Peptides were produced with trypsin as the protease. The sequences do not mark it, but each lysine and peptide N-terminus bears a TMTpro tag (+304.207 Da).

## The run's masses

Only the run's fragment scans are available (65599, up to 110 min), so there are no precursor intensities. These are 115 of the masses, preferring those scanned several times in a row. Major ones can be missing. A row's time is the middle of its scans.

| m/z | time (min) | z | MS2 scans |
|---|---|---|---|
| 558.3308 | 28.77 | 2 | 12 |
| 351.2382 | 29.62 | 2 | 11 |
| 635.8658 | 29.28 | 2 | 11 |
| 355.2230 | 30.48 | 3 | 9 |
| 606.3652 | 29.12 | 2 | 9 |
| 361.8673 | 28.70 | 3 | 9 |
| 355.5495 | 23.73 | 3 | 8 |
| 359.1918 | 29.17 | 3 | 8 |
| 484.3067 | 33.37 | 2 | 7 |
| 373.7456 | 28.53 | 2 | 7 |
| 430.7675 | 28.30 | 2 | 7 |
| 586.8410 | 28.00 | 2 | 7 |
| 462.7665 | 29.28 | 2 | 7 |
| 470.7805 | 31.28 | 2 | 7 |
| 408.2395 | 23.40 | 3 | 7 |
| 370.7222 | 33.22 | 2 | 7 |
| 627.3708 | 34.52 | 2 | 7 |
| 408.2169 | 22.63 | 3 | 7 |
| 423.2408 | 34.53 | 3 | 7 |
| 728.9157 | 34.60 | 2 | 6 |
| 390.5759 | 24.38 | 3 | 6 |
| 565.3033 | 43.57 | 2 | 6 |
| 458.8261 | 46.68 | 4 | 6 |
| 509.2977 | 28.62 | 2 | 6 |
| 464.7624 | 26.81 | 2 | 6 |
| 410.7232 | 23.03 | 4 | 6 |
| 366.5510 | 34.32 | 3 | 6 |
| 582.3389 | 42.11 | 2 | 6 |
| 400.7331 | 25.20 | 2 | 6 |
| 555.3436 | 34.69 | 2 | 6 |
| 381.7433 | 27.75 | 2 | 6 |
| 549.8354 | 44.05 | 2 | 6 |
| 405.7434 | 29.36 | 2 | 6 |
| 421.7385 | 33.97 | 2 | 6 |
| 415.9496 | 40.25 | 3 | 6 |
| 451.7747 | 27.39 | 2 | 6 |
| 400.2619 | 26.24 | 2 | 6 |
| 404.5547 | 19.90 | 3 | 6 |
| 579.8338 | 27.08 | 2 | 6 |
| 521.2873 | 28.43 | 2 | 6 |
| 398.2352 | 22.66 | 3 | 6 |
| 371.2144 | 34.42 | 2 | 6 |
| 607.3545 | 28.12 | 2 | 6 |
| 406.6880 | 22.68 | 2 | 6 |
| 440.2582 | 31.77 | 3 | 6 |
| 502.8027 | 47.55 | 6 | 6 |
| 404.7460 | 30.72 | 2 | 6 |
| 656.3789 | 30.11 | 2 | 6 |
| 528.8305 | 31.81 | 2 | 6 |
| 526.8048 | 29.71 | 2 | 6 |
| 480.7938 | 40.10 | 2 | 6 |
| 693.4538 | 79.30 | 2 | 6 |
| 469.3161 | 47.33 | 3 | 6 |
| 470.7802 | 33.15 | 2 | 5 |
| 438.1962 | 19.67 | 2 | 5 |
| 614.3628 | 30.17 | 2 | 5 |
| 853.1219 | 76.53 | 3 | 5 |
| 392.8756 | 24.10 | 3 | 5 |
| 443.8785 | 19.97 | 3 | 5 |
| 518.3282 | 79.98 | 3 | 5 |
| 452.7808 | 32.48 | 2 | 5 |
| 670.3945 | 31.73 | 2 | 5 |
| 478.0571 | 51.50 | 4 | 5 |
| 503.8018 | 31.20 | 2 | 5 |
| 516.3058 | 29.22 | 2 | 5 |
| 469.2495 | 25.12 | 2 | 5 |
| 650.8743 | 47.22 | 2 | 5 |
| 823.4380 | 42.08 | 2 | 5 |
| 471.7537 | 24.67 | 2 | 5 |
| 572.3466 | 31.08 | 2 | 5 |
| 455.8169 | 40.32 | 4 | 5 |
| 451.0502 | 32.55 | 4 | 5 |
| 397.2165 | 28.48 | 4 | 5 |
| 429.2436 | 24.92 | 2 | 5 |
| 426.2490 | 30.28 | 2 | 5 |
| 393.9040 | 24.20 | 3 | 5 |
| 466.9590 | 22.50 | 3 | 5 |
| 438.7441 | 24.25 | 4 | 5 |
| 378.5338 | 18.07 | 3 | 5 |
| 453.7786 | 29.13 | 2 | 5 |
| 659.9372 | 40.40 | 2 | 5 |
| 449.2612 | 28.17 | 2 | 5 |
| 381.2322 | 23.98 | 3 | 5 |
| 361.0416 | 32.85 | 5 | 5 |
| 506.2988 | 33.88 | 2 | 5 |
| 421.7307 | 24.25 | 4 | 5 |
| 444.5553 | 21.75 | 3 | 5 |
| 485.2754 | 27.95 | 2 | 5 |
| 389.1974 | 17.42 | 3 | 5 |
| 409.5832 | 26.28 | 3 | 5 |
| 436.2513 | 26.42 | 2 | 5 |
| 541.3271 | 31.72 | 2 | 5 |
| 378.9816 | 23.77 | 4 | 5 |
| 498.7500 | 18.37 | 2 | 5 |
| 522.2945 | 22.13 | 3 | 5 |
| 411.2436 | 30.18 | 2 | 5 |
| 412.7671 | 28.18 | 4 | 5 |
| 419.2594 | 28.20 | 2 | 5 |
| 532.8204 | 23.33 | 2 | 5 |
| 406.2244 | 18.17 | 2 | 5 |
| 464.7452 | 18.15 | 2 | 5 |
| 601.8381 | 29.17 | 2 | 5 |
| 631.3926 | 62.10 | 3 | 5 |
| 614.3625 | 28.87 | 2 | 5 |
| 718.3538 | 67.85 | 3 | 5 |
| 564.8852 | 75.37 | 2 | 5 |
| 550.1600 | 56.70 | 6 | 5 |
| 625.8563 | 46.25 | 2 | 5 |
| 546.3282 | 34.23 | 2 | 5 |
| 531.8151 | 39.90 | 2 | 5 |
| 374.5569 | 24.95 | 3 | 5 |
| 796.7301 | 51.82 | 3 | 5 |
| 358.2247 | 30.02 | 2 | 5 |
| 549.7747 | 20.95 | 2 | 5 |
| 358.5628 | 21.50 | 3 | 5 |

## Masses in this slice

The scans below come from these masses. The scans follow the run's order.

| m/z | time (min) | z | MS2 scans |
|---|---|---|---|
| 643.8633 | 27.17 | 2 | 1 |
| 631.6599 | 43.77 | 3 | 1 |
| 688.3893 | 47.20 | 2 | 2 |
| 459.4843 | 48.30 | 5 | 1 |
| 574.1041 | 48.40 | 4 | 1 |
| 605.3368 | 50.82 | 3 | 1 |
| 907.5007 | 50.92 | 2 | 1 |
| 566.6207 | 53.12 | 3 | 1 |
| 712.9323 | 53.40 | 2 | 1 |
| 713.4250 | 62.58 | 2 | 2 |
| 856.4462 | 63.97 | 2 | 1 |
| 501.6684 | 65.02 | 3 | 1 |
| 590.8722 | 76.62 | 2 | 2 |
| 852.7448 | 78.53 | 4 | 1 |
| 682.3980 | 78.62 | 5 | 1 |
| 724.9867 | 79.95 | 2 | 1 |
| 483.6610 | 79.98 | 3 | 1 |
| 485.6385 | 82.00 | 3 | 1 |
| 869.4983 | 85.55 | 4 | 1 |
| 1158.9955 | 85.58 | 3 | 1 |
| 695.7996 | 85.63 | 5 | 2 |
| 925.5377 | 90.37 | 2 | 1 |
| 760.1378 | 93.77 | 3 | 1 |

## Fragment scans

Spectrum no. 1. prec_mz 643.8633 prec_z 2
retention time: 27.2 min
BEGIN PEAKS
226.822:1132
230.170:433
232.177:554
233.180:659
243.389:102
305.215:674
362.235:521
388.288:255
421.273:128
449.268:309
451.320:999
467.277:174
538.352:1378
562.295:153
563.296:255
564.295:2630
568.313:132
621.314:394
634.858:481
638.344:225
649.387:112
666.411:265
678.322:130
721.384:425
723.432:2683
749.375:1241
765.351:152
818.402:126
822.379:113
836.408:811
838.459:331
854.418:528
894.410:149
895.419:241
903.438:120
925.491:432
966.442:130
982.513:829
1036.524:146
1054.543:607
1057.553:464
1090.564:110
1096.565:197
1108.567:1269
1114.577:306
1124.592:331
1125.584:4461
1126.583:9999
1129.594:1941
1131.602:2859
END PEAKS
Proposed sequence: GSDGQSK (99%)
What each peak is: y1+ = 451.320, y2+ = 538.352, y3+ = 666.411, y4+ = 723.432, y5+ = 838.459, y6+ = 925.491, b1+ = 362.235, b2+ = 449.268, b3+ = 564.295, b4+ = 621.314, b5+ = 749.375, b6+ = 836.408, y3-NH3+ = 649.387, b6-H2O+ = 818.402, a2+ = 421.273, a5+ = 721.384, precursor-H2O++ = 634.858, tag ion = 305.215

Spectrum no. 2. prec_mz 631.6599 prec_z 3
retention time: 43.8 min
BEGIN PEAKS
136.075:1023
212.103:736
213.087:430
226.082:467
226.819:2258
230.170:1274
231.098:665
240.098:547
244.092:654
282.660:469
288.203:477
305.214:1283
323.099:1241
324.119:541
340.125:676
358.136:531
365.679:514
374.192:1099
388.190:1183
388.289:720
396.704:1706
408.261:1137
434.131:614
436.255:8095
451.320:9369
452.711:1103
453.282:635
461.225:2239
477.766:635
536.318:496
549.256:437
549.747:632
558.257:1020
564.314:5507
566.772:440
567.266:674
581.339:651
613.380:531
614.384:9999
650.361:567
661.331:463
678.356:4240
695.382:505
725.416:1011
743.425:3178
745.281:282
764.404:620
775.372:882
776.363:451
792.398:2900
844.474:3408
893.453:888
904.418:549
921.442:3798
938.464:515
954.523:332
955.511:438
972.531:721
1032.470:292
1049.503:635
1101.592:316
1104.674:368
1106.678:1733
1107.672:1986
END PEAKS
Proposed sequence: MQNNEQTEYK (99%)
What each peak is: y1+ = 451.320, y2+ = 614.384, y3+ = 743.425, y4+ = 844.474, y5+ = 972.531, b1+ = 436.255, b2+ = 564.314, b3+ = 678.356, b4+ = 792.398, b5+ = 921.442, b6+ = 1049.503, y3-H2O+ = 725.416, y5-H2O+ = 954.523, y5-NH3+ = 955.511, y5-H2O++ = 477.766, b3-NH3+ = 661.331, b4-NH3+ = 775.372, b5-NH3+ = 904.418, b6-NH3+ = 1032.470, a1+ = 408.261, a2+ = 536.318, a3+ = 650.361, a4+ = 764.404, a5+ = 893.453, internal-TE-H2O = 213.087, internal-NE-H2O = 226.082, internal-TE = 231.098, internal-NE = 244.092, internal-NNE-H2O = 340.125, internal-NNE = 358.136, immonium Y = 136.075, tag ion = 305.214

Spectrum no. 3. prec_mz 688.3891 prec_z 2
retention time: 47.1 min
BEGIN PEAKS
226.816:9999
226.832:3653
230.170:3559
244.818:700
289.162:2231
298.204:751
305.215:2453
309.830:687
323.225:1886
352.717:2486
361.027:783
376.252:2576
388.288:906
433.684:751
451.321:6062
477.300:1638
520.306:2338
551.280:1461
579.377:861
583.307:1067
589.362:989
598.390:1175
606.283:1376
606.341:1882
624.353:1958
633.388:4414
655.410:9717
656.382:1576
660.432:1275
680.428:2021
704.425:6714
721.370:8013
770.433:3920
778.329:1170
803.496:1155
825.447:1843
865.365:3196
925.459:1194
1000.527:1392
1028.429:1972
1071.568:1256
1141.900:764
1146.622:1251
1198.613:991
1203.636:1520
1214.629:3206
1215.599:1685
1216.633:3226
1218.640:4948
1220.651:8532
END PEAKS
Proposed sequence: ATEN(deam)GFK (99%)
What each peak is: y1+ = 451.321, y2+ = 598.390, y3+ = 655.410, y4+ = 770.433, y6+ = 1000.527, b1+ = 376.252, b2+ = 477.300, b3+ = 606.341, b4+ = 721.370, b6+ = 925.459, tag ion = 305.215

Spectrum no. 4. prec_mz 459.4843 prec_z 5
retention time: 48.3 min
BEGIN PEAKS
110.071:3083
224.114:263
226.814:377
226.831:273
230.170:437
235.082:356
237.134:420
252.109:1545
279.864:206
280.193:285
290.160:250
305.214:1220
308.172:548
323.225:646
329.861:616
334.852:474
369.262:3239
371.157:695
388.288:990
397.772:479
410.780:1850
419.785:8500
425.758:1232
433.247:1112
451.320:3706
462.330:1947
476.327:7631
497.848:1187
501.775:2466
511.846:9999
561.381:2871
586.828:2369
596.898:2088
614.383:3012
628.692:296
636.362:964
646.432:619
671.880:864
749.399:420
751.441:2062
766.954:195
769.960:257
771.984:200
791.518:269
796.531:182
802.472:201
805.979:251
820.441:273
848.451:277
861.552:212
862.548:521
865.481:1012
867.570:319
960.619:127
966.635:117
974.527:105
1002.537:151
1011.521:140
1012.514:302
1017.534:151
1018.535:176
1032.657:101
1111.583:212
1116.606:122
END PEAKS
Proposed sequence: KTLAVAVHNHYK (99%)
What each peak is: y1+ = 451.320, y2+ = 614.383, y3+ = 751.441, y4+ = 865.481, y4++ = 433.247, y5+ = 1002.537, y5++ = 501.775, y5+++ = 334.852, y7++ = 586.828, y8++ = 636.362, y9++ = 671.880, b1++ = 369.262, b2++ = 419.785, b3++ = 476.327, b4++ = 511.846, b5++ = 561.381, b6++ = 596.898, b7++ = 646.432, b9++ = 771.984, y4-NH3+ = 848.451, b2-H2O++ = 410.780, internal-HN-CO = 224.114, internal-VH = 237.134, internal-HN = 252.109, internal-AVH = 308.172, immonium H = 110.071, tag ion = 305.214

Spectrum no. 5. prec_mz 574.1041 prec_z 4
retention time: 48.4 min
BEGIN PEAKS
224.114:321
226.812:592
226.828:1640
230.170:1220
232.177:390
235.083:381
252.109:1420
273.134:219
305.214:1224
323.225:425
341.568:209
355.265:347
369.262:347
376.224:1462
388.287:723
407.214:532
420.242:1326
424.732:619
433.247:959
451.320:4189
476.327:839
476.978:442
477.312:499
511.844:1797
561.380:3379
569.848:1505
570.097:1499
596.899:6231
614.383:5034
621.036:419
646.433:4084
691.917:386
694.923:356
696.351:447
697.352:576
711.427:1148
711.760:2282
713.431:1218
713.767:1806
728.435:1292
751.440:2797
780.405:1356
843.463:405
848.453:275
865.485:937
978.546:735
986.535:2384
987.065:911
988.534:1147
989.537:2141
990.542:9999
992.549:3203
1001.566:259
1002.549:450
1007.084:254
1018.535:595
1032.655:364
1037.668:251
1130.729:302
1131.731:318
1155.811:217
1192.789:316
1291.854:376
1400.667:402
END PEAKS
Same neutral mass as scan 4, in a different charge state and at about the same time. Recurring here: that scan's b6++, b7++, y1+, y2+, y3+, y4+, y4++ and y5+.
Proposed sequence: KTLAVAVHNHYK (99%)
What each peak is: y1+ = 451.320, y2+ = 614.383, y3+ = 751.440, y3++ = 376.224, y4+ = 865.485, y4++ = 433.247, y5+ = 1002.549, b1++ = 369.262, b3++ = 476.327, b4++ = 511.844, b5++ = 561.380, b6+ = 1192.789, b6++ = 596.899, b7+ = 1291.854, b7++ = 646.433, b8+++ = 476.978, y4-NH3+ = 848.453, y4-NH3++ = 424.732, precursor-NH3++++ = 569.848, internal-HN-CO = 224.114, internal-HN = 252.109, tag ion = 305.214, b8+++ iso1 = 477.312, precursor-NH3++++ iso1 = 570.097

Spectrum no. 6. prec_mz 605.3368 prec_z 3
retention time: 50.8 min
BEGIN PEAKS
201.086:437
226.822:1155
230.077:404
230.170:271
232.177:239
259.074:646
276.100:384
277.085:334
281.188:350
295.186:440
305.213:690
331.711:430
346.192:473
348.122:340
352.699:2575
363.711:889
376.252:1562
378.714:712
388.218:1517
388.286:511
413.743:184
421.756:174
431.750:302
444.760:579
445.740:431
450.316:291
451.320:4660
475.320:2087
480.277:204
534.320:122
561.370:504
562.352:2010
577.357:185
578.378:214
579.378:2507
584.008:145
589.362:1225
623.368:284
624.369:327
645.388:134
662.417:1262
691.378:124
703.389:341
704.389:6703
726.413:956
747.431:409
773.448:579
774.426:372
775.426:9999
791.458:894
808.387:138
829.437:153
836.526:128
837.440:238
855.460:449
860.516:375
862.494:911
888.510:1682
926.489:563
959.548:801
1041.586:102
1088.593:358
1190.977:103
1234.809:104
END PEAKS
Proposed sequence: AVNDAIAEM(ox)QK (99%)
What each peak is: y1+ = 451.320, y2+ = 579.378, y3+ = 726.413, y3++ = 363.711, y4+ = 855.460, y5+ = 926.489, b1+ = 376.252, b2+ = 475.320, b3+ = 589.362, b4+ = 704.389, b5+ = 775.426, b6+ = 888.510, b7+ = 959.548, b8+ = 1088.593, y2-NH3+ = 562.352, y3-CH4SO+ = 662.417, y3-CH4SO++ = 331.711, y4-CH4SO+ = 791.458, y4-H2O+ = 837.440, y5-CH4SO+ = 862.494, a3+ = 561.370, a5+ = 747.431, a6+ = 860.516, precursor-CH4SO+++ = 584.008, internal-AE = 201.086, internal-ND = 230.077, internal-EM(ox)-H2O = 259.074, internal-M(ox)Q = 276.100, internal-EM(ox) = 277.085, internal-AEM(ox) = 348.122, tag ion = 305.213

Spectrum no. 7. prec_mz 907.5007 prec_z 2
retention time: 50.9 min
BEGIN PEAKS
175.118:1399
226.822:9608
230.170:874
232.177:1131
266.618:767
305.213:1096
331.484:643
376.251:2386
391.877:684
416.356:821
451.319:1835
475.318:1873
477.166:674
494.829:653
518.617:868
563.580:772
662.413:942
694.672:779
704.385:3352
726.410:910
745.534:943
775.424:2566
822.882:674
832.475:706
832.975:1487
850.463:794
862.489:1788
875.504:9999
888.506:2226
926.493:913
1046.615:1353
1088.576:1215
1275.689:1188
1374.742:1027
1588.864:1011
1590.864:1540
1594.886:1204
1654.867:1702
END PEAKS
Same neutral mass as scan 6, at another charge and at about the same time. Recurring here: that scan's b2+, b4+, b5+, b6+, b8+, y1+, y3+ and y5+.
Proposed sequence: AVNDAIAEM(ox)QK (99%)
What each peak is: y1+ = 451.319, y3+ = 726.410, y5+ = 926.493, b1+ = 376.251, b2+ = 475.318, b4+ = 704.385, b5+ = 775.424, b6+ = 888.506, b8+ = 1088.576, y3-CH4SO+ = 662.413, y5-CH4SO+ = 862.489, y7-CH4SO+ = 1046.615, y9-CH4SO+ = 1275.689, y10-CH4SO+ = 1374.742, precursor-CH4SO++ = 875.504, tag ion = 305.213

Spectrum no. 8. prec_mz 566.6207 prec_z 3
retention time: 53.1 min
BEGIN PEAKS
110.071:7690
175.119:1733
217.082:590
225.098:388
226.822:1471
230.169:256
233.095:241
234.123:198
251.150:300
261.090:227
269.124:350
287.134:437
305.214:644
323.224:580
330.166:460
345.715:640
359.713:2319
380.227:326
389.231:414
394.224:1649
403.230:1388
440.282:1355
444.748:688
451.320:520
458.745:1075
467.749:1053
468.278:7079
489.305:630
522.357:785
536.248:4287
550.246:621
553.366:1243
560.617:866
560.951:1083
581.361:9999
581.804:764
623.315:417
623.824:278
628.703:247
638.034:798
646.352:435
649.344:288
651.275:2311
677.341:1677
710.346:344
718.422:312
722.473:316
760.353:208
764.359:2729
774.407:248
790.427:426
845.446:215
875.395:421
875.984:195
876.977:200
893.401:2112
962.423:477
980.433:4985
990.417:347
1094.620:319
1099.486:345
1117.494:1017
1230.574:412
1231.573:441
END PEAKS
Proposed sequence: YLHSEIDTMER (99%)
What each peak is: y1+ = 175.119, y4+ = 536.248, y5+ = 651.275, y6+ = 764.359, y7+ = 893.401, y8+ = 980.433, y9+ = 1117.494, y10+ = 1230.574, b1+ = 468.278, b2+ = 581.361, b3+ = 718.422, b3++ = 359.713, b4++ = 403.230, b5++ = 467.749, b7++ = 581.804, y2-NH3+ = 287.134, y7-H2O+ = 875.395, y8-H2O+ = 962.423, y9-H2O+ = 1099.486, y9-H2O++ = 550.246, b4-H2O++ = 394.224, b5-H2O++ = 458.745, a1+ = 440.282, a2+ = 553.366, precursor-H2O+++ = 560.617, internal-SE = 217.082, internal-HS = 225.098, internal-TM = 233.095, internal-LH = 251.150, internal-ME = 261.090, internal-SEI = 330.166, immonium H = 110.071, tag ion = 305.214, precursor-H2O+++ iso1 = 560.951, y10+ iso1 = 1231.573

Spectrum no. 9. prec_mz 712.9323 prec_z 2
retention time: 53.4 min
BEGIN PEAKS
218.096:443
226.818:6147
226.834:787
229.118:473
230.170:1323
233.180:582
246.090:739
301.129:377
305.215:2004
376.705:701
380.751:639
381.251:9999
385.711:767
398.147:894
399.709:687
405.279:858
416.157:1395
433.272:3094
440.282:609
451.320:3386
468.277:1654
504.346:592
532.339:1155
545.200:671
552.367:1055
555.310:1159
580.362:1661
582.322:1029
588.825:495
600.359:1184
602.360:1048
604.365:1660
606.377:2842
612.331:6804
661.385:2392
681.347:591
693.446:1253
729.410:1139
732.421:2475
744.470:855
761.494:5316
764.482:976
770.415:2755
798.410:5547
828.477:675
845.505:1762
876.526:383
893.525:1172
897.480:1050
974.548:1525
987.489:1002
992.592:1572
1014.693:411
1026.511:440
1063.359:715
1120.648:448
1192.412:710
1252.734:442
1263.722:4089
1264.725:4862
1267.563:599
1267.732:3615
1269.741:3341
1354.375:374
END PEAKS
Proposed sequence: QVEALEK (99%)
What each peak is: y1+ = 451.320, y2+ = 580.362, y3+ = 693.446, y4+ = 764.482, y5+ = 893.525, y6+ = 992.592, b1+ = 433.272, b2+ = 532.339, b3+ = 661.385, b4+ = 732.421, b5+ = 845.505, b6+ = 974.548, b5-NH3+ = 828.477, a1+ = 405.279, a2+ = 504.346, tag ion = 305.215
Likely co-fragmented peptide: YSGWVESSDNDEHYDPGKR, charge 4, m/z 713.09; its peaks: b2+ = 555.310, b3+ = 612.331, y4+ = 761.494, b4+ = 798.410, y5+ = 876.526, b5+ = 897.480

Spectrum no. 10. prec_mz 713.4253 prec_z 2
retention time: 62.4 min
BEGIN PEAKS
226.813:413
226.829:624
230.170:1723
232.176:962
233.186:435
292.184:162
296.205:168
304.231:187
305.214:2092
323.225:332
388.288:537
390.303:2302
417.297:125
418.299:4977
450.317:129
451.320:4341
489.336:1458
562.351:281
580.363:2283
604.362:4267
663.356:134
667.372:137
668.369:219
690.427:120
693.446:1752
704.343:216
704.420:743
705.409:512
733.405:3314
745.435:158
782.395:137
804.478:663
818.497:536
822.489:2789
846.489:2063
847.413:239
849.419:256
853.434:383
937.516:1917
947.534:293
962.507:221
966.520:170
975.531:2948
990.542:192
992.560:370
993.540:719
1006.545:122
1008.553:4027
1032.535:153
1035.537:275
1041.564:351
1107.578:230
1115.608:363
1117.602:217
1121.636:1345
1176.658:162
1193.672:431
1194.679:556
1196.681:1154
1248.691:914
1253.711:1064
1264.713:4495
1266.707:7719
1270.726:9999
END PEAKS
Proposed sequence: IADELEK (99%)
What each peak is: y1+ = 451.320, y2+ = 580.363, y3+ = 693.446, y4+ = 822.489, y5+ = 937.516, y6+ = 1008.553, b1+ = 418.299, b2+ = 489.336, b3+ = 604.362, b4+ = 733.405, b5+ = 846.489, b6+ = 975.531, y2-H2O+ = 562.351, y4-H2O+ = 804.478, y6-H2O+ = 990.542, a1+ = 390.303, a4+ = 705.409, a5+ = 818.497, a6+ = 947.534, precursor-H2O++ = 704.420, tag ion = 305.214

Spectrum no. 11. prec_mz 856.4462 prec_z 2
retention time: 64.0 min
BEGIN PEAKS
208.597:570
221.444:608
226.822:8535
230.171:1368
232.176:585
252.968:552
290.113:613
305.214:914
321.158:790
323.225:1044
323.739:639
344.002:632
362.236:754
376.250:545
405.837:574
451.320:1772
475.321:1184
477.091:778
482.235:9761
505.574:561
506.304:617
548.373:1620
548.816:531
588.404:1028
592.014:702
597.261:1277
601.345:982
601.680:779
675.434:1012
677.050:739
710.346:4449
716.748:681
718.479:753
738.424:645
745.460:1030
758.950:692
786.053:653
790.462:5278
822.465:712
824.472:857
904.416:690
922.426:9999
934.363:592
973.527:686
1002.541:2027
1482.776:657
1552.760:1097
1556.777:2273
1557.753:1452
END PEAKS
Proposed sequence: GLISDPDLN(deam)GSYR (99%)
What each peak is: y4+ = 482.235, y5+ = 597.261, y6+ = 710.346, y8+ = 922.426, b1+ = 362.236, b2+ = 475.321, b3+ = 588.404, b4+ = 675.434, b5+ = 790.462, b7+ = 1002.541, y2-NH3+ = 321.158, y8-H2O+ = 904.416, tag ion = 305.214

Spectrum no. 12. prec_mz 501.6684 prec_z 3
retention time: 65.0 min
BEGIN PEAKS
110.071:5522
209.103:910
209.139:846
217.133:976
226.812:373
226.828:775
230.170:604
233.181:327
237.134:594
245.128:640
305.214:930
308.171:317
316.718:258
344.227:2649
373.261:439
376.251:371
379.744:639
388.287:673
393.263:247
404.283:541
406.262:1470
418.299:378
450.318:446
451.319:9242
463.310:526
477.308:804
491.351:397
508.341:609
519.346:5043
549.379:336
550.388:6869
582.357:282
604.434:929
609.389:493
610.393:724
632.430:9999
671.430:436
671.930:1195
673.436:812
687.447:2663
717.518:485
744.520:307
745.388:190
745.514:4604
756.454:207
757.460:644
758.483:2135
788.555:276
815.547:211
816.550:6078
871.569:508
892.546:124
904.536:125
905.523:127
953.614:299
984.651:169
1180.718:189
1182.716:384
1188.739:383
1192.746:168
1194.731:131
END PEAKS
Proposed sequence: TLLIAHVK (99%)
What each peak is: y1+ = 451.319, y2+ = 550.388, y3+ = 687.447, y3++ = 344.227, y4+ = 758.483, y4++ = 379.744, y5+ = 871.569, y6+ = 984.651, b1+ = 406.262, b2+ = 519.346, b3+ = 632.430, b4+ = 745.514, b5+ = 816.550, b6+ = 953.614, b6++ = 477.308, a2+ = 491.351, a3+ = 604.434, a4+ = 717.518, a5+ = 788.555, internal-AH = 209.103, internal-HV-CO = 209.139, internal-HV = 237.134, internal-AHV = 308.171, immonium H = 110.071, tag ion = 305.214

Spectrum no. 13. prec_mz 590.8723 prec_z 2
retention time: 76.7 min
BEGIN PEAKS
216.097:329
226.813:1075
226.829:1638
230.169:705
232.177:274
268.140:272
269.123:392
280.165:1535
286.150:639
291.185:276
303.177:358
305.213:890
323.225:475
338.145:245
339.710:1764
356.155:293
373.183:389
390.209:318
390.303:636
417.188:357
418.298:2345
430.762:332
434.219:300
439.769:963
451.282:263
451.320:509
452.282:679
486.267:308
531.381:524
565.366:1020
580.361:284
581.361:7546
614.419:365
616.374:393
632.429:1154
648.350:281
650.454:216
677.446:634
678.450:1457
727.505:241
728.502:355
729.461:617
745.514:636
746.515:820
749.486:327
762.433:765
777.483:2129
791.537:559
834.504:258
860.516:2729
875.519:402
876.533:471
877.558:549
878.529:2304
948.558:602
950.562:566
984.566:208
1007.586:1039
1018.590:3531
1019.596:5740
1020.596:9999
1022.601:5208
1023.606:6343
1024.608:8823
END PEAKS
Proposed sequence: FILLSQR (90%)
What each peak is: y2+ = 303.177, y3+ = 390.209, y5+ = 616.374, y6+ = 729.461, b1+ = 452.282, b2+ = 565.366, b3+ = 678.450, b4+ = 791.537, y2-NH3+ = 286.150, y3-NH3+ = 373.183, y4-NH3+ = 486.267, a3+ = 650.454, tag ion = 305.213

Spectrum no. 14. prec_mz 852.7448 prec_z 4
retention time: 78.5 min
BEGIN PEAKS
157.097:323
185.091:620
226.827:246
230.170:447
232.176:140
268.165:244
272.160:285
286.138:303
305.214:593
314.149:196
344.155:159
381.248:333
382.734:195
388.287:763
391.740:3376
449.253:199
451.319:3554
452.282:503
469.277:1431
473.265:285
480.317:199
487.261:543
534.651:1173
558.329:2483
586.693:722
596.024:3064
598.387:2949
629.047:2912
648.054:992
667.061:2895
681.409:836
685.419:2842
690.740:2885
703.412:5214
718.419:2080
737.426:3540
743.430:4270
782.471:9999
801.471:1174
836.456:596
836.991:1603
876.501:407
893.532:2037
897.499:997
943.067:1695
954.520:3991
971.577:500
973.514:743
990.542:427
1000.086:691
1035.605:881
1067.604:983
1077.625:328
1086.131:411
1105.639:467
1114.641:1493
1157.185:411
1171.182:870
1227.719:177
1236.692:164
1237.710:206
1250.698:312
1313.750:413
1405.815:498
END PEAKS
Proposed sequence: FQQAGHKPVALVGGATGLIGDPSFK (99%)
What each peak is: y1+ = 451.319, y2+ = 598.387, y3+ = 685.419, y4+ = 782.471, y4++ = 391.740, y5+ = 897.499, y5++ = 449.253, y6+ = 954.520, y7+ = 1067.604, y9+ = 1237.710, b1+ = 452.282, b5+ = 836.456, b6+ = 973.514, b6++ = 487.261, b7+ = 1405.815, b7++ = 703.412, b7+++ = 469.277, b9++ = 801.471, b9+++ = 534.651, b10++ = 836.991, b10+++ = 558.329, b11++ = 893.532, b11+++ = 596.024, b12++ = 943.067, b12+++ = 629.047, b13++ = 971.577, b13+++ = 648.054, b14++ = 1000.086, b14+++ = 667.061, b15++ = 1035.605, b15+++ = 690.740, b16++ = 1086.131, b17++ = 1114.641, b17+++ = 743.430, b18++ = 1171.182, b19++ = 1227.719, b21++ = 1313.750, y4-H2O++ = 382.734, b16-NH3++ = 1077.625, b17-H2O++ = 1105.639, internal-VG = 157.097, internal-PS = 185.091, internal-PVA = 268.165, internal-TGL = 272.160, internal-IGD = 286.138, internal-PVAL = 381.248, internal-PVALV = 480.317, tag ion = 305.214

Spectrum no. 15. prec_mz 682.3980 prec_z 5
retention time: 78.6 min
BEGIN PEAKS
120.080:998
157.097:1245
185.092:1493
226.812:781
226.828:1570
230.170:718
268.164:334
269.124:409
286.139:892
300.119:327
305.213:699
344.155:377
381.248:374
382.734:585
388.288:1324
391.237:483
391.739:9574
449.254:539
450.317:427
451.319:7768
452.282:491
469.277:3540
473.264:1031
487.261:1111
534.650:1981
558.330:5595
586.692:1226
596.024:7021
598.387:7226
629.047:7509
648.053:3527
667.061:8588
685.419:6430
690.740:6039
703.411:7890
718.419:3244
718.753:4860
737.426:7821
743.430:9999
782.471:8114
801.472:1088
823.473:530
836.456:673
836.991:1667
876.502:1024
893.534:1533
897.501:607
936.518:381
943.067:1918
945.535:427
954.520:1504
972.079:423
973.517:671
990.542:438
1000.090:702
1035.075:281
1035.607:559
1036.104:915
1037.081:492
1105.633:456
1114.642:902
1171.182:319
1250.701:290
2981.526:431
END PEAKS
Same neutral mass as scan 14, at another charge and at about the same time. Shared peaks include scan 14's y1+, y2+, y3+, y4+, y4++, y5+, y5++ and y6+.
Proposed sequence: FQQAGHKPVALVGGATGLIGDPSFK (99%)
What each peak is: y1+ = 451.319, y2+ = 598.387, y3+ = 685.419, y4+ = 782.471, y4++ = 391.739, y5+ = 897.501, y5++ = 449.254, y6+ = 954.520, b1+ = 452.282, b5+ = 836.456, b6+ = 973.517, b6++ = 487.261, b7++ = 703.411, b7+++ = 469.277, b9++ = 801.472, b9+++ = 534.650, b10++ = 836.991, b10+++ = 558.330, b11++ = 893.534, b11+++ = 596.024, b12++ = 943.067, b12+++ = 629.047, b13+++ = 648.053, b14++ = 1000.090, b14+++ = 667.061, b15++ = 1035.607, b15+++ = 690.740, b17++ = 1114.642, b17+++ = 743.430, b18++ = 1171.182, y4-H2O++ = 382.734, b17-H2O++ = 1105.633, internal-VG = 157.097, internal-PS = 185.092, internal-PVA = 268.164, internal-IGD = 286.139, internal-DPS = 300.119, internal-PVAL = 381.248, immonium F = 120.080, tag ion = 305.213, b15++ iso1 = 1036.104

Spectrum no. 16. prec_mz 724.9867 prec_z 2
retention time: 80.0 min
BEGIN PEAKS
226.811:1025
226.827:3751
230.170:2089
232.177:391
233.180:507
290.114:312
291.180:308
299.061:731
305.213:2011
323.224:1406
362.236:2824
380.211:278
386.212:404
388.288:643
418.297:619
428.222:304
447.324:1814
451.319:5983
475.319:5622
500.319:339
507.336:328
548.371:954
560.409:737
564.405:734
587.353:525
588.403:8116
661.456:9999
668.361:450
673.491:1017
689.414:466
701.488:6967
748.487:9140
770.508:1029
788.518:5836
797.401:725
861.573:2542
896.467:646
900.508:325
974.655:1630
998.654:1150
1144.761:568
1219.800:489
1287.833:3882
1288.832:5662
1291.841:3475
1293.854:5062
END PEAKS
Proposed sequence: GILISPLK (99%)
What each peak is: y1+ = 451.319, y2+ = 564.405, y3+ = 661.456, y4+ = 748.487, y5+ = 861.573, y6+ = 974.655, b1+ = 362.236, b2+ = 475.319, b3+ = 588.403, b4+ = 701.488, b5+ = 788.518, b7+ = 998.654, b5-H2O+ = 770.508, a2+ = 447.324, a3+ = 560.409, a4+ = 673.491, tag ion = 305.213

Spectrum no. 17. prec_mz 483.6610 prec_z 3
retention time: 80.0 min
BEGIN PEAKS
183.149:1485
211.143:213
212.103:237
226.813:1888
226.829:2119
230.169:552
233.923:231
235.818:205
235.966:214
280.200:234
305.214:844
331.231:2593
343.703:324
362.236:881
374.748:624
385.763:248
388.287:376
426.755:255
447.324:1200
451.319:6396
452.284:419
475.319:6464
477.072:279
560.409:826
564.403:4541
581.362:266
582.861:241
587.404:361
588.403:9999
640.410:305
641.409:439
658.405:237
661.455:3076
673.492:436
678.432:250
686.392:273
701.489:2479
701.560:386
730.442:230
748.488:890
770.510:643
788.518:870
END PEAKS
Same neutral mass as scan 16, at another charge and at about the same time. Shared peaks include scan 16's b2+, b3+, b4+, b5+, y1+, y2+, y3+ and y4+.
Proposed sequence: GILISPLK (99%)
What each peak is: y1+ = 451.319, y2+ = 564.403, y3+ = 661.455, y3++ = 331.231, y4+ = 748.488, y4++ = 374.748, b1+ = 362.236, b2+ = 475.319, b3+ = 588.403, b4+ = 701.489, b5+ = 788.518, b5-H2O+ = 770.510, a2+ = 447.324, a3+ = 560.409, a4+ = 673.492, internal-PL-CO = 183.149, internal-PL = 211.143, tag ion = 305.214

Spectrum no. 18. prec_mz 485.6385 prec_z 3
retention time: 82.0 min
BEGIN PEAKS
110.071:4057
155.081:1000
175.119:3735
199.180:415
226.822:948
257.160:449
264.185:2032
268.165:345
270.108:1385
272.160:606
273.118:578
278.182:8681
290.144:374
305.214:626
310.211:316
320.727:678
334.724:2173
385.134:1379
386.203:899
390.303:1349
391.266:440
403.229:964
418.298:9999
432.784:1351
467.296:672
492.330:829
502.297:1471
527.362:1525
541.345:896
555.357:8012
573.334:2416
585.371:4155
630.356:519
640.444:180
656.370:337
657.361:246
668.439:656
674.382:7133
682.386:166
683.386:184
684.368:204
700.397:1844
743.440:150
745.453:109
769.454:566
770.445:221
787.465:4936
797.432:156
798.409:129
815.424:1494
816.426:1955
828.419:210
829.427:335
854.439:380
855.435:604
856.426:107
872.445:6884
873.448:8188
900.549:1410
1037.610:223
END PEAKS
Proposed sequence: LHLLTAVLDR (99%)
What each peak is: y1+ = 175.119, y2+ = 290.144, y3+ = 403.229, y4+ = 502.297, y5+ = 573.334, y6+ = 674.382, y7+ = 787.465, y8+ = 900.549, y9+ = 1037.610, b1+ = 418.298, b2+ = 555.357, b2++ = 278.182, b3+ = 668.439, b3++ = 334.724, b4++ = 391.266, y2-NH3+ = 273.118, y3-NH3+ = 386.203, y6-H2O+ = 656.370, y6-NH3+ = 657.361, y7-H2O+ = 769.454, y7-NH3+ = 770.445, b5-H2O++ = 432.784, a1+ = 390.303, a2+ = 527.362, a3+ = 640.444, internal-TAV = 272.160, immonium H = 110.071, tag ion = 305.214

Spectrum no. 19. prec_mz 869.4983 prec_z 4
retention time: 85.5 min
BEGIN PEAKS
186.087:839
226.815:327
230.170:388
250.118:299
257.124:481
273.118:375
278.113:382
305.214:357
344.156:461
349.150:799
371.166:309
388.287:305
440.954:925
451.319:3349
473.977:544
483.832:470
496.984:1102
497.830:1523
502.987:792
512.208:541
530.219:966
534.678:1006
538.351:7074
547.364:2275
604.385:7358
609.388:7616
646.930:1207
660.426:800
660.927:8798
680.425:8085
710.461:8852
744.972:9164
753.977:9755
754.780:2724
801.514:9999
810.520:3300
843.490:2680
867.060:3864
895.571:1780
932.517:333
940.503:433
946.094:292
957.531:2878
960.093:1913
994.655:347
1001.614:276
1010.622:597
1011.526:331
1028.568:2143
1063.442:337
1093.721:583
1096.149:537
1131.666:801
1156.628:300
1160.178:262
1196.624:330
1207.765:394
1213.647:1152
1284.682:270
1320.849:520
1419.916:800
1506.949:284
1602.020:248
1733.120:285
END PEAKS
Proposed sequence: KGSIVNIVSIIGETGNAGQANYAASK (99%)
What each peak is: y1+ = 451.319, y2+ = 538.351, y3+ = 609.388, y4+ = 680.425, y5+ = 843.490, y6+ = 957.531, y7+ = 1028.568, y8+ = 1156.628, y9+ = 1213.647, y10+ = 1284.682, b4+ = 994.655, b4++ = 497.830, b5+ = 1093.721, b5++ = 547.364, b6+ = 1207.765, b6++ = 604.385, b7+ = 1320.849, b7++ = 660.927, b8+ = 1419.916, b8++ = 710.461, b9+ = 1506.949, b9++ = 753.977, b10++ = 810.520, b11+ = 1733.120, b11++ = 867.060, b12++ = 895.571, b13++ = 960.093, b14++ = 1010.622, b16++ = 1096.149, b17++ = 1131.666, b18++ = 1160.178, y6-NH3+ = 940.503, y9-NH3+ = 1196.624, b9-H2O++ = 744.972, b10-H2O+ = 1602.020, b10-H2O++ = 801.514, b14-H2O++ = 1001.614, internal-NA = 186.087, internal-NY-CO = 250.118, internal-AGQ = 257.124, internal-TGN = 273.118, internal-NY = 278.113, internal-TGNA = 344.156, internal-ANY = 349.150, internal-NAGQ = 371.166, tag ion = 305.214

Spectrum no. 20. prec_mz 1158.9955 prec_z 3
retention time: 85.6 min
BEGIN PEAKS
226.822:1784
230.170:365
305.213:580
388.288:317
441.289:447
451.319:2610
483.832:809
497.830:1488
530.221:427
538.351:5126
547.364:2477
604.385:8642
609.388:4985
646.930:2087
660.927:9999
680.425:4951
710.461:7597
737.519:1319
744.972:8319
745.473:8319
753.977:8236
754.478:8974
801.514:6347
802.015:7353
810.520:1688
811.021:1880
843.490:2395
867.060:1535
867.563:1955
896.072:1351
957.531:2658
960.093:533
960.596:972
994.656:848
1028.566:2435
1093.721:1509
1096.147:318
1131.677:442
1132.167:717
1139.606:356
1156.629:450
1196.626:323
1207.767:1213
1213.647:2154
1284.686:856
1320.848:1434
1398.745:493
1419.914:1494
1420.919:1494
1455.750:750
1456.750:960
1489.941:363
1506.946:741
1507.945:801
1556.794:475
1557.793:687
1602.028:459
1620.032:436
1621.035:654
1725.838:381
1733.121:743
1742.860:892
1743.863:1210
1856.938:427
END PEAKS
The same neutral mass as scan 19, in a different charge state and at about the same time. Shared peaks include scan 19's y3+, y4+, y5+, y6+, y7+, y8+, y9+ and y10+.
Proposed sequence: KGSIVNIVSIIGETGNAGQANYAASK (99%)
What each peak is: y1+ = 451.319, y2+ = 538.351, y3+ = 609.388, y4+ = 680.425, y5+ = 843.490, y6+ = 957.531, y7+ = 1028.566, y8+ = 1156.629, y9+ = 1213.647, y10+ = 1284.686, y12+ = 1455.750, y13+ = 1556.794, y15+ = 1742.860, b1+ = 737.519, b3++ = 441.289, b4+ = 994.656, b4++ = 497.830, b5+ = 1093.721, b5++ = 547.364, b6+ = 1207.767, b6++ = 604.385, b7+ = 1320.848, b7++ = 660.927, b8+ = 1419.914, b8++ = 710.461, b9+ = 1506.946, b9++ = 753.977, b10+ = 1620.032, b10++ = 810.520, b11+ = 1733.121, b11++ = 867.060, b13++ = 960.093, b16++ = 1096.147, b17++ = 1131.677, y8-NH3+ = 1139.606, y9-NH3+ = 1196.626, y15-NH3+ = 1725.838, b9-H2O++ = 744.972, b10-H2O+ = 1602.028, b10-H2O++ = 801.514, tag ion = 305.213, b9-H2O++ iso1 = 745.473, b9++ iso1 = 754.478, b10-H2O++ iso1 = 802.015, b10++ iso1 = 811.021, b11++ iso1 = 867.563, b13++ iso1 = 960.596, b8+ iso1 = 1420.919, y12+ iso1 = 1456.750, b9+ iso1 = 1507.945, y13+ iso1 = 1557.793, b10+ iso1 = 1621.035, y15+ iso1 = 1743.863

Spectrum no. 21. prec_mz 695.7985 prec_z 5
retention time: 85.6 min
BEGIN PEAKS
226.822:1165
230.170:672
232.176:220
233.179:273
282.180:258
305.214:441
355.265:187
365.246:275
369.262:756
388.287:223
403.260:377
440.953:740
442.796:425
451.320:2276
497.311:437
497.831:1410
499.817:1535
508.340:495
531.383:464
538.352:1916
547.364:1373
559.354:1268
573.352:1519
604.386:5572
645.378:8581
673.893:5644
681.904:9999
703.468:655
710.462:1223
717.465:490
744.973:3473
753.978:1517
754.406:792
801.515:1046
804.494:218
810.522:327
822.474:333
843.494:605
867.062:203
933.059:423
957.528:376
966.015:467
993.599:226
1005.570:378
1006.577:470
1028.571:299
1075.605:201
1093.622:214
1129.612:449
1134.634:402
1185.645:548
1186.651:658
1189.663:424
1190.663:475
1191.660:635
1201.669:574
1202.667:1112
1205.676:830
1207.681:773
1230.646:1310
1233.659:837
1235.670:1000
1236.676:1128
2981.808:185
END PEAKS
The same neutral mass as scan 19, in a different charge state and at about the same time. Shared peaks include scan 19's b9++, b10++, b11++, y1+, y2+, y5+, y6+ and y7+.
Proposed sequence: KGSIVNIVSIIGETGNAGQANYAASK (99%)
What each peak is: y1+ = 451.320, y2+ = 538.352, y5+ = 843.494, y6+ = 957.528, y7+ = 1028.571, b1++ = 369.262, b4++ = 497.831, b5++ = 547.364, b6++ = 604.386, b8++ = 710.462, b9++ = 753.978, b10++ = 810.522, b11++ = 867.062, b9-H2O++ = 744.973, b10-H2O++ = 801.515, tag ion = 305.214

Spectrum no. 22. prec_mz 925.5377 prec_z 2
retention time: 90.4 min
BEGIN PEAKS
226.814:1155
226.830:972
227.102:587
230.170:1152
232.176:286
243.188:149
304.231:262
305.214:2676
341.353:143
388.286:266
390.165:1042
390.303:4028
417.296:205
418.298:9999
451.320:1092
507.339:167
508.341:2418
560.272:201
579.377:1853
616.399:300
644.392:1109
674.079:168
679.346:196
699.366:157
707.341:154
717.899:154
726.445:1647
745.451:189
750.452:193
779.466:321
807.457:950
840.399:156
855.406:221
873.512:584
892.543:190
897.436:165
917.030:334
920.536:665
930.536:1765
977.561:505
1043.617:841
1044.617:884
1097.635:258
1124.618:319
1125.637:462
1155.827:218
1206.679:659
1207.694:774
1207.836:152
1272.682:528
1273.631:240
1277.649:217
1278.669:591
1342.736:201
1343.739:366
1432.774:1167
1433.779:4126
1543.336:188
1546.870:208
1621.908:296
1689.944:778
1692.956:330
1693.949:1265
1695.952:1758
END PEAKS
Proposed sequence: LPEYLGFFAGK (99%)
What each peak is: y1+ = 451.320, y2+ = 508.341, y3+ = 579.377, y4+ = 726.445, y5+ = 873.512, y6+ = 930.536, y7+ = 1043.617, y8+ = 1206.679, y10+ = 1432.774, b1+ = 418.298, b3+ = 644.392, b4+ = 807.457, b5+ = 920.536, b6+ = 977.561, b7+ = 1124.618, b9+ = 1342.736, a1+ = 390.303, a3+ = 616.399, a4+ = 779.466, a5+ = 892.543, precursor-NH3++ = 917.030, internal-PE = 227.102, internal-PEY = 390.165, internal-PEYLG = 560.272, internal-PEYLGF = 707.341, tag ion = 305.214, y7+ iso1 = 1044.617

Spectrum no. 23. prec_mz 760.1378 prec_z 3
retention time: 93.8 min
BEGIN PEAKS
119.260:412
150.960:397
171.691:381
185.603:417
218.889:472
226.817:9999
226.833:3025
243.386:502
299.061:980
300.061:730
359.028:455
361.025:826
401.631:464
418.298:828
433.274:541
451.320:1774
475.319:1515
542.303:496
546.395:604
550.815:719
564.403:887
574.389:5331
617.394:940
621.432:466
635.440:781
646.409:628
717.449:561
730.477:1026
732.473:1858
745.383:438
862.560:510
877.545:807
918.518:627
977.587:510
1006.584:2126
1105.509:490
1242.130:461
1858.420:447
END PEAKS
Proposed sequence: QLALFEPTLVVQALK (98%)
What each peak is: y1+ = 451.320, y2+ = 564.403, y3+ = 635.440, y5+ = 862.560, b1+ = 433.274, b3+ = 617.394, b4+ = 730.477, b5+ = 877.545, b6+ = 1006.584, y2-H2O+ = 546.395

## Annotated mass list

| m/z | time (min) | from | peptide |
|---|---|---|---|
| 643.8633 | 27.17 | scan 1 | GSDGQSK |
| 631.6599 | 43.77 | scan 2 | MQNNEQTEYK |
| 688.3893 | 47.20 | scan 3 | ATEN(deam)GFK |
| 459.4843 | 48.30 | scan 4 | KTLAVAVHNHYK |
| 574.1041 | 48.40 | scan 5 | KTLAVAVHNHYK |
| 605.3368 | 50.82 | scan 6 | AVNDAIAEM(ox)QK |
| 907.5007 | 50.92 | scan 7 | AVNDAIAEM(ox)QK |
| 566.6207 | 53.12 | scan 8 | YLHSEIDTMER |
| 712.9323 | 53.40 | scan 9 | QVEALEK |
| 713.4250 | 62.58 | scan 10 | IADELEK |
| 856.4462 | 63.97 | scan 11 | GLISDPDLN(deam)GSYR |
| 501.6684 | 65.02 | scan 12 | TLLIAHVK |
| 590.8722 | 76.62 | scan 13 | FILLSQR |
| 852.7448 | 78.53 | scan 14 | FQQAGHKPVALVGGATGLIGDPSFK |
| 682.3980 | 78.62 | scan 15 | FQQAGHKPVALVGGATGLIGDPSFK |
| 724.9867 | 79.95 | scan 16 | GILISPLK |
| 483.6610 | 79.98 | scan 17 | GILISPLK |
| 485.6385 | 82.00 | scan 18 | LHLLTAVLDR |
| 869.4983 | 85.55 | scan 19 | KGSIVNIVSIIGETGNAGQANYAASK |
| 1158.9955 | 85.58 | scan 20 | KGSIVNIVSIIGETGNAGQANYAASK |
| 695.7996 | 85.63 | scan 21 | KGSIVNIVSIIGETGNAGQANYAASK |
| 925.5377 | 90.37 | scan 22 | LPEYLGFFAGK |
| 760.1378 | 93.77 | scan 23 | QLALFEPTLVVQALK |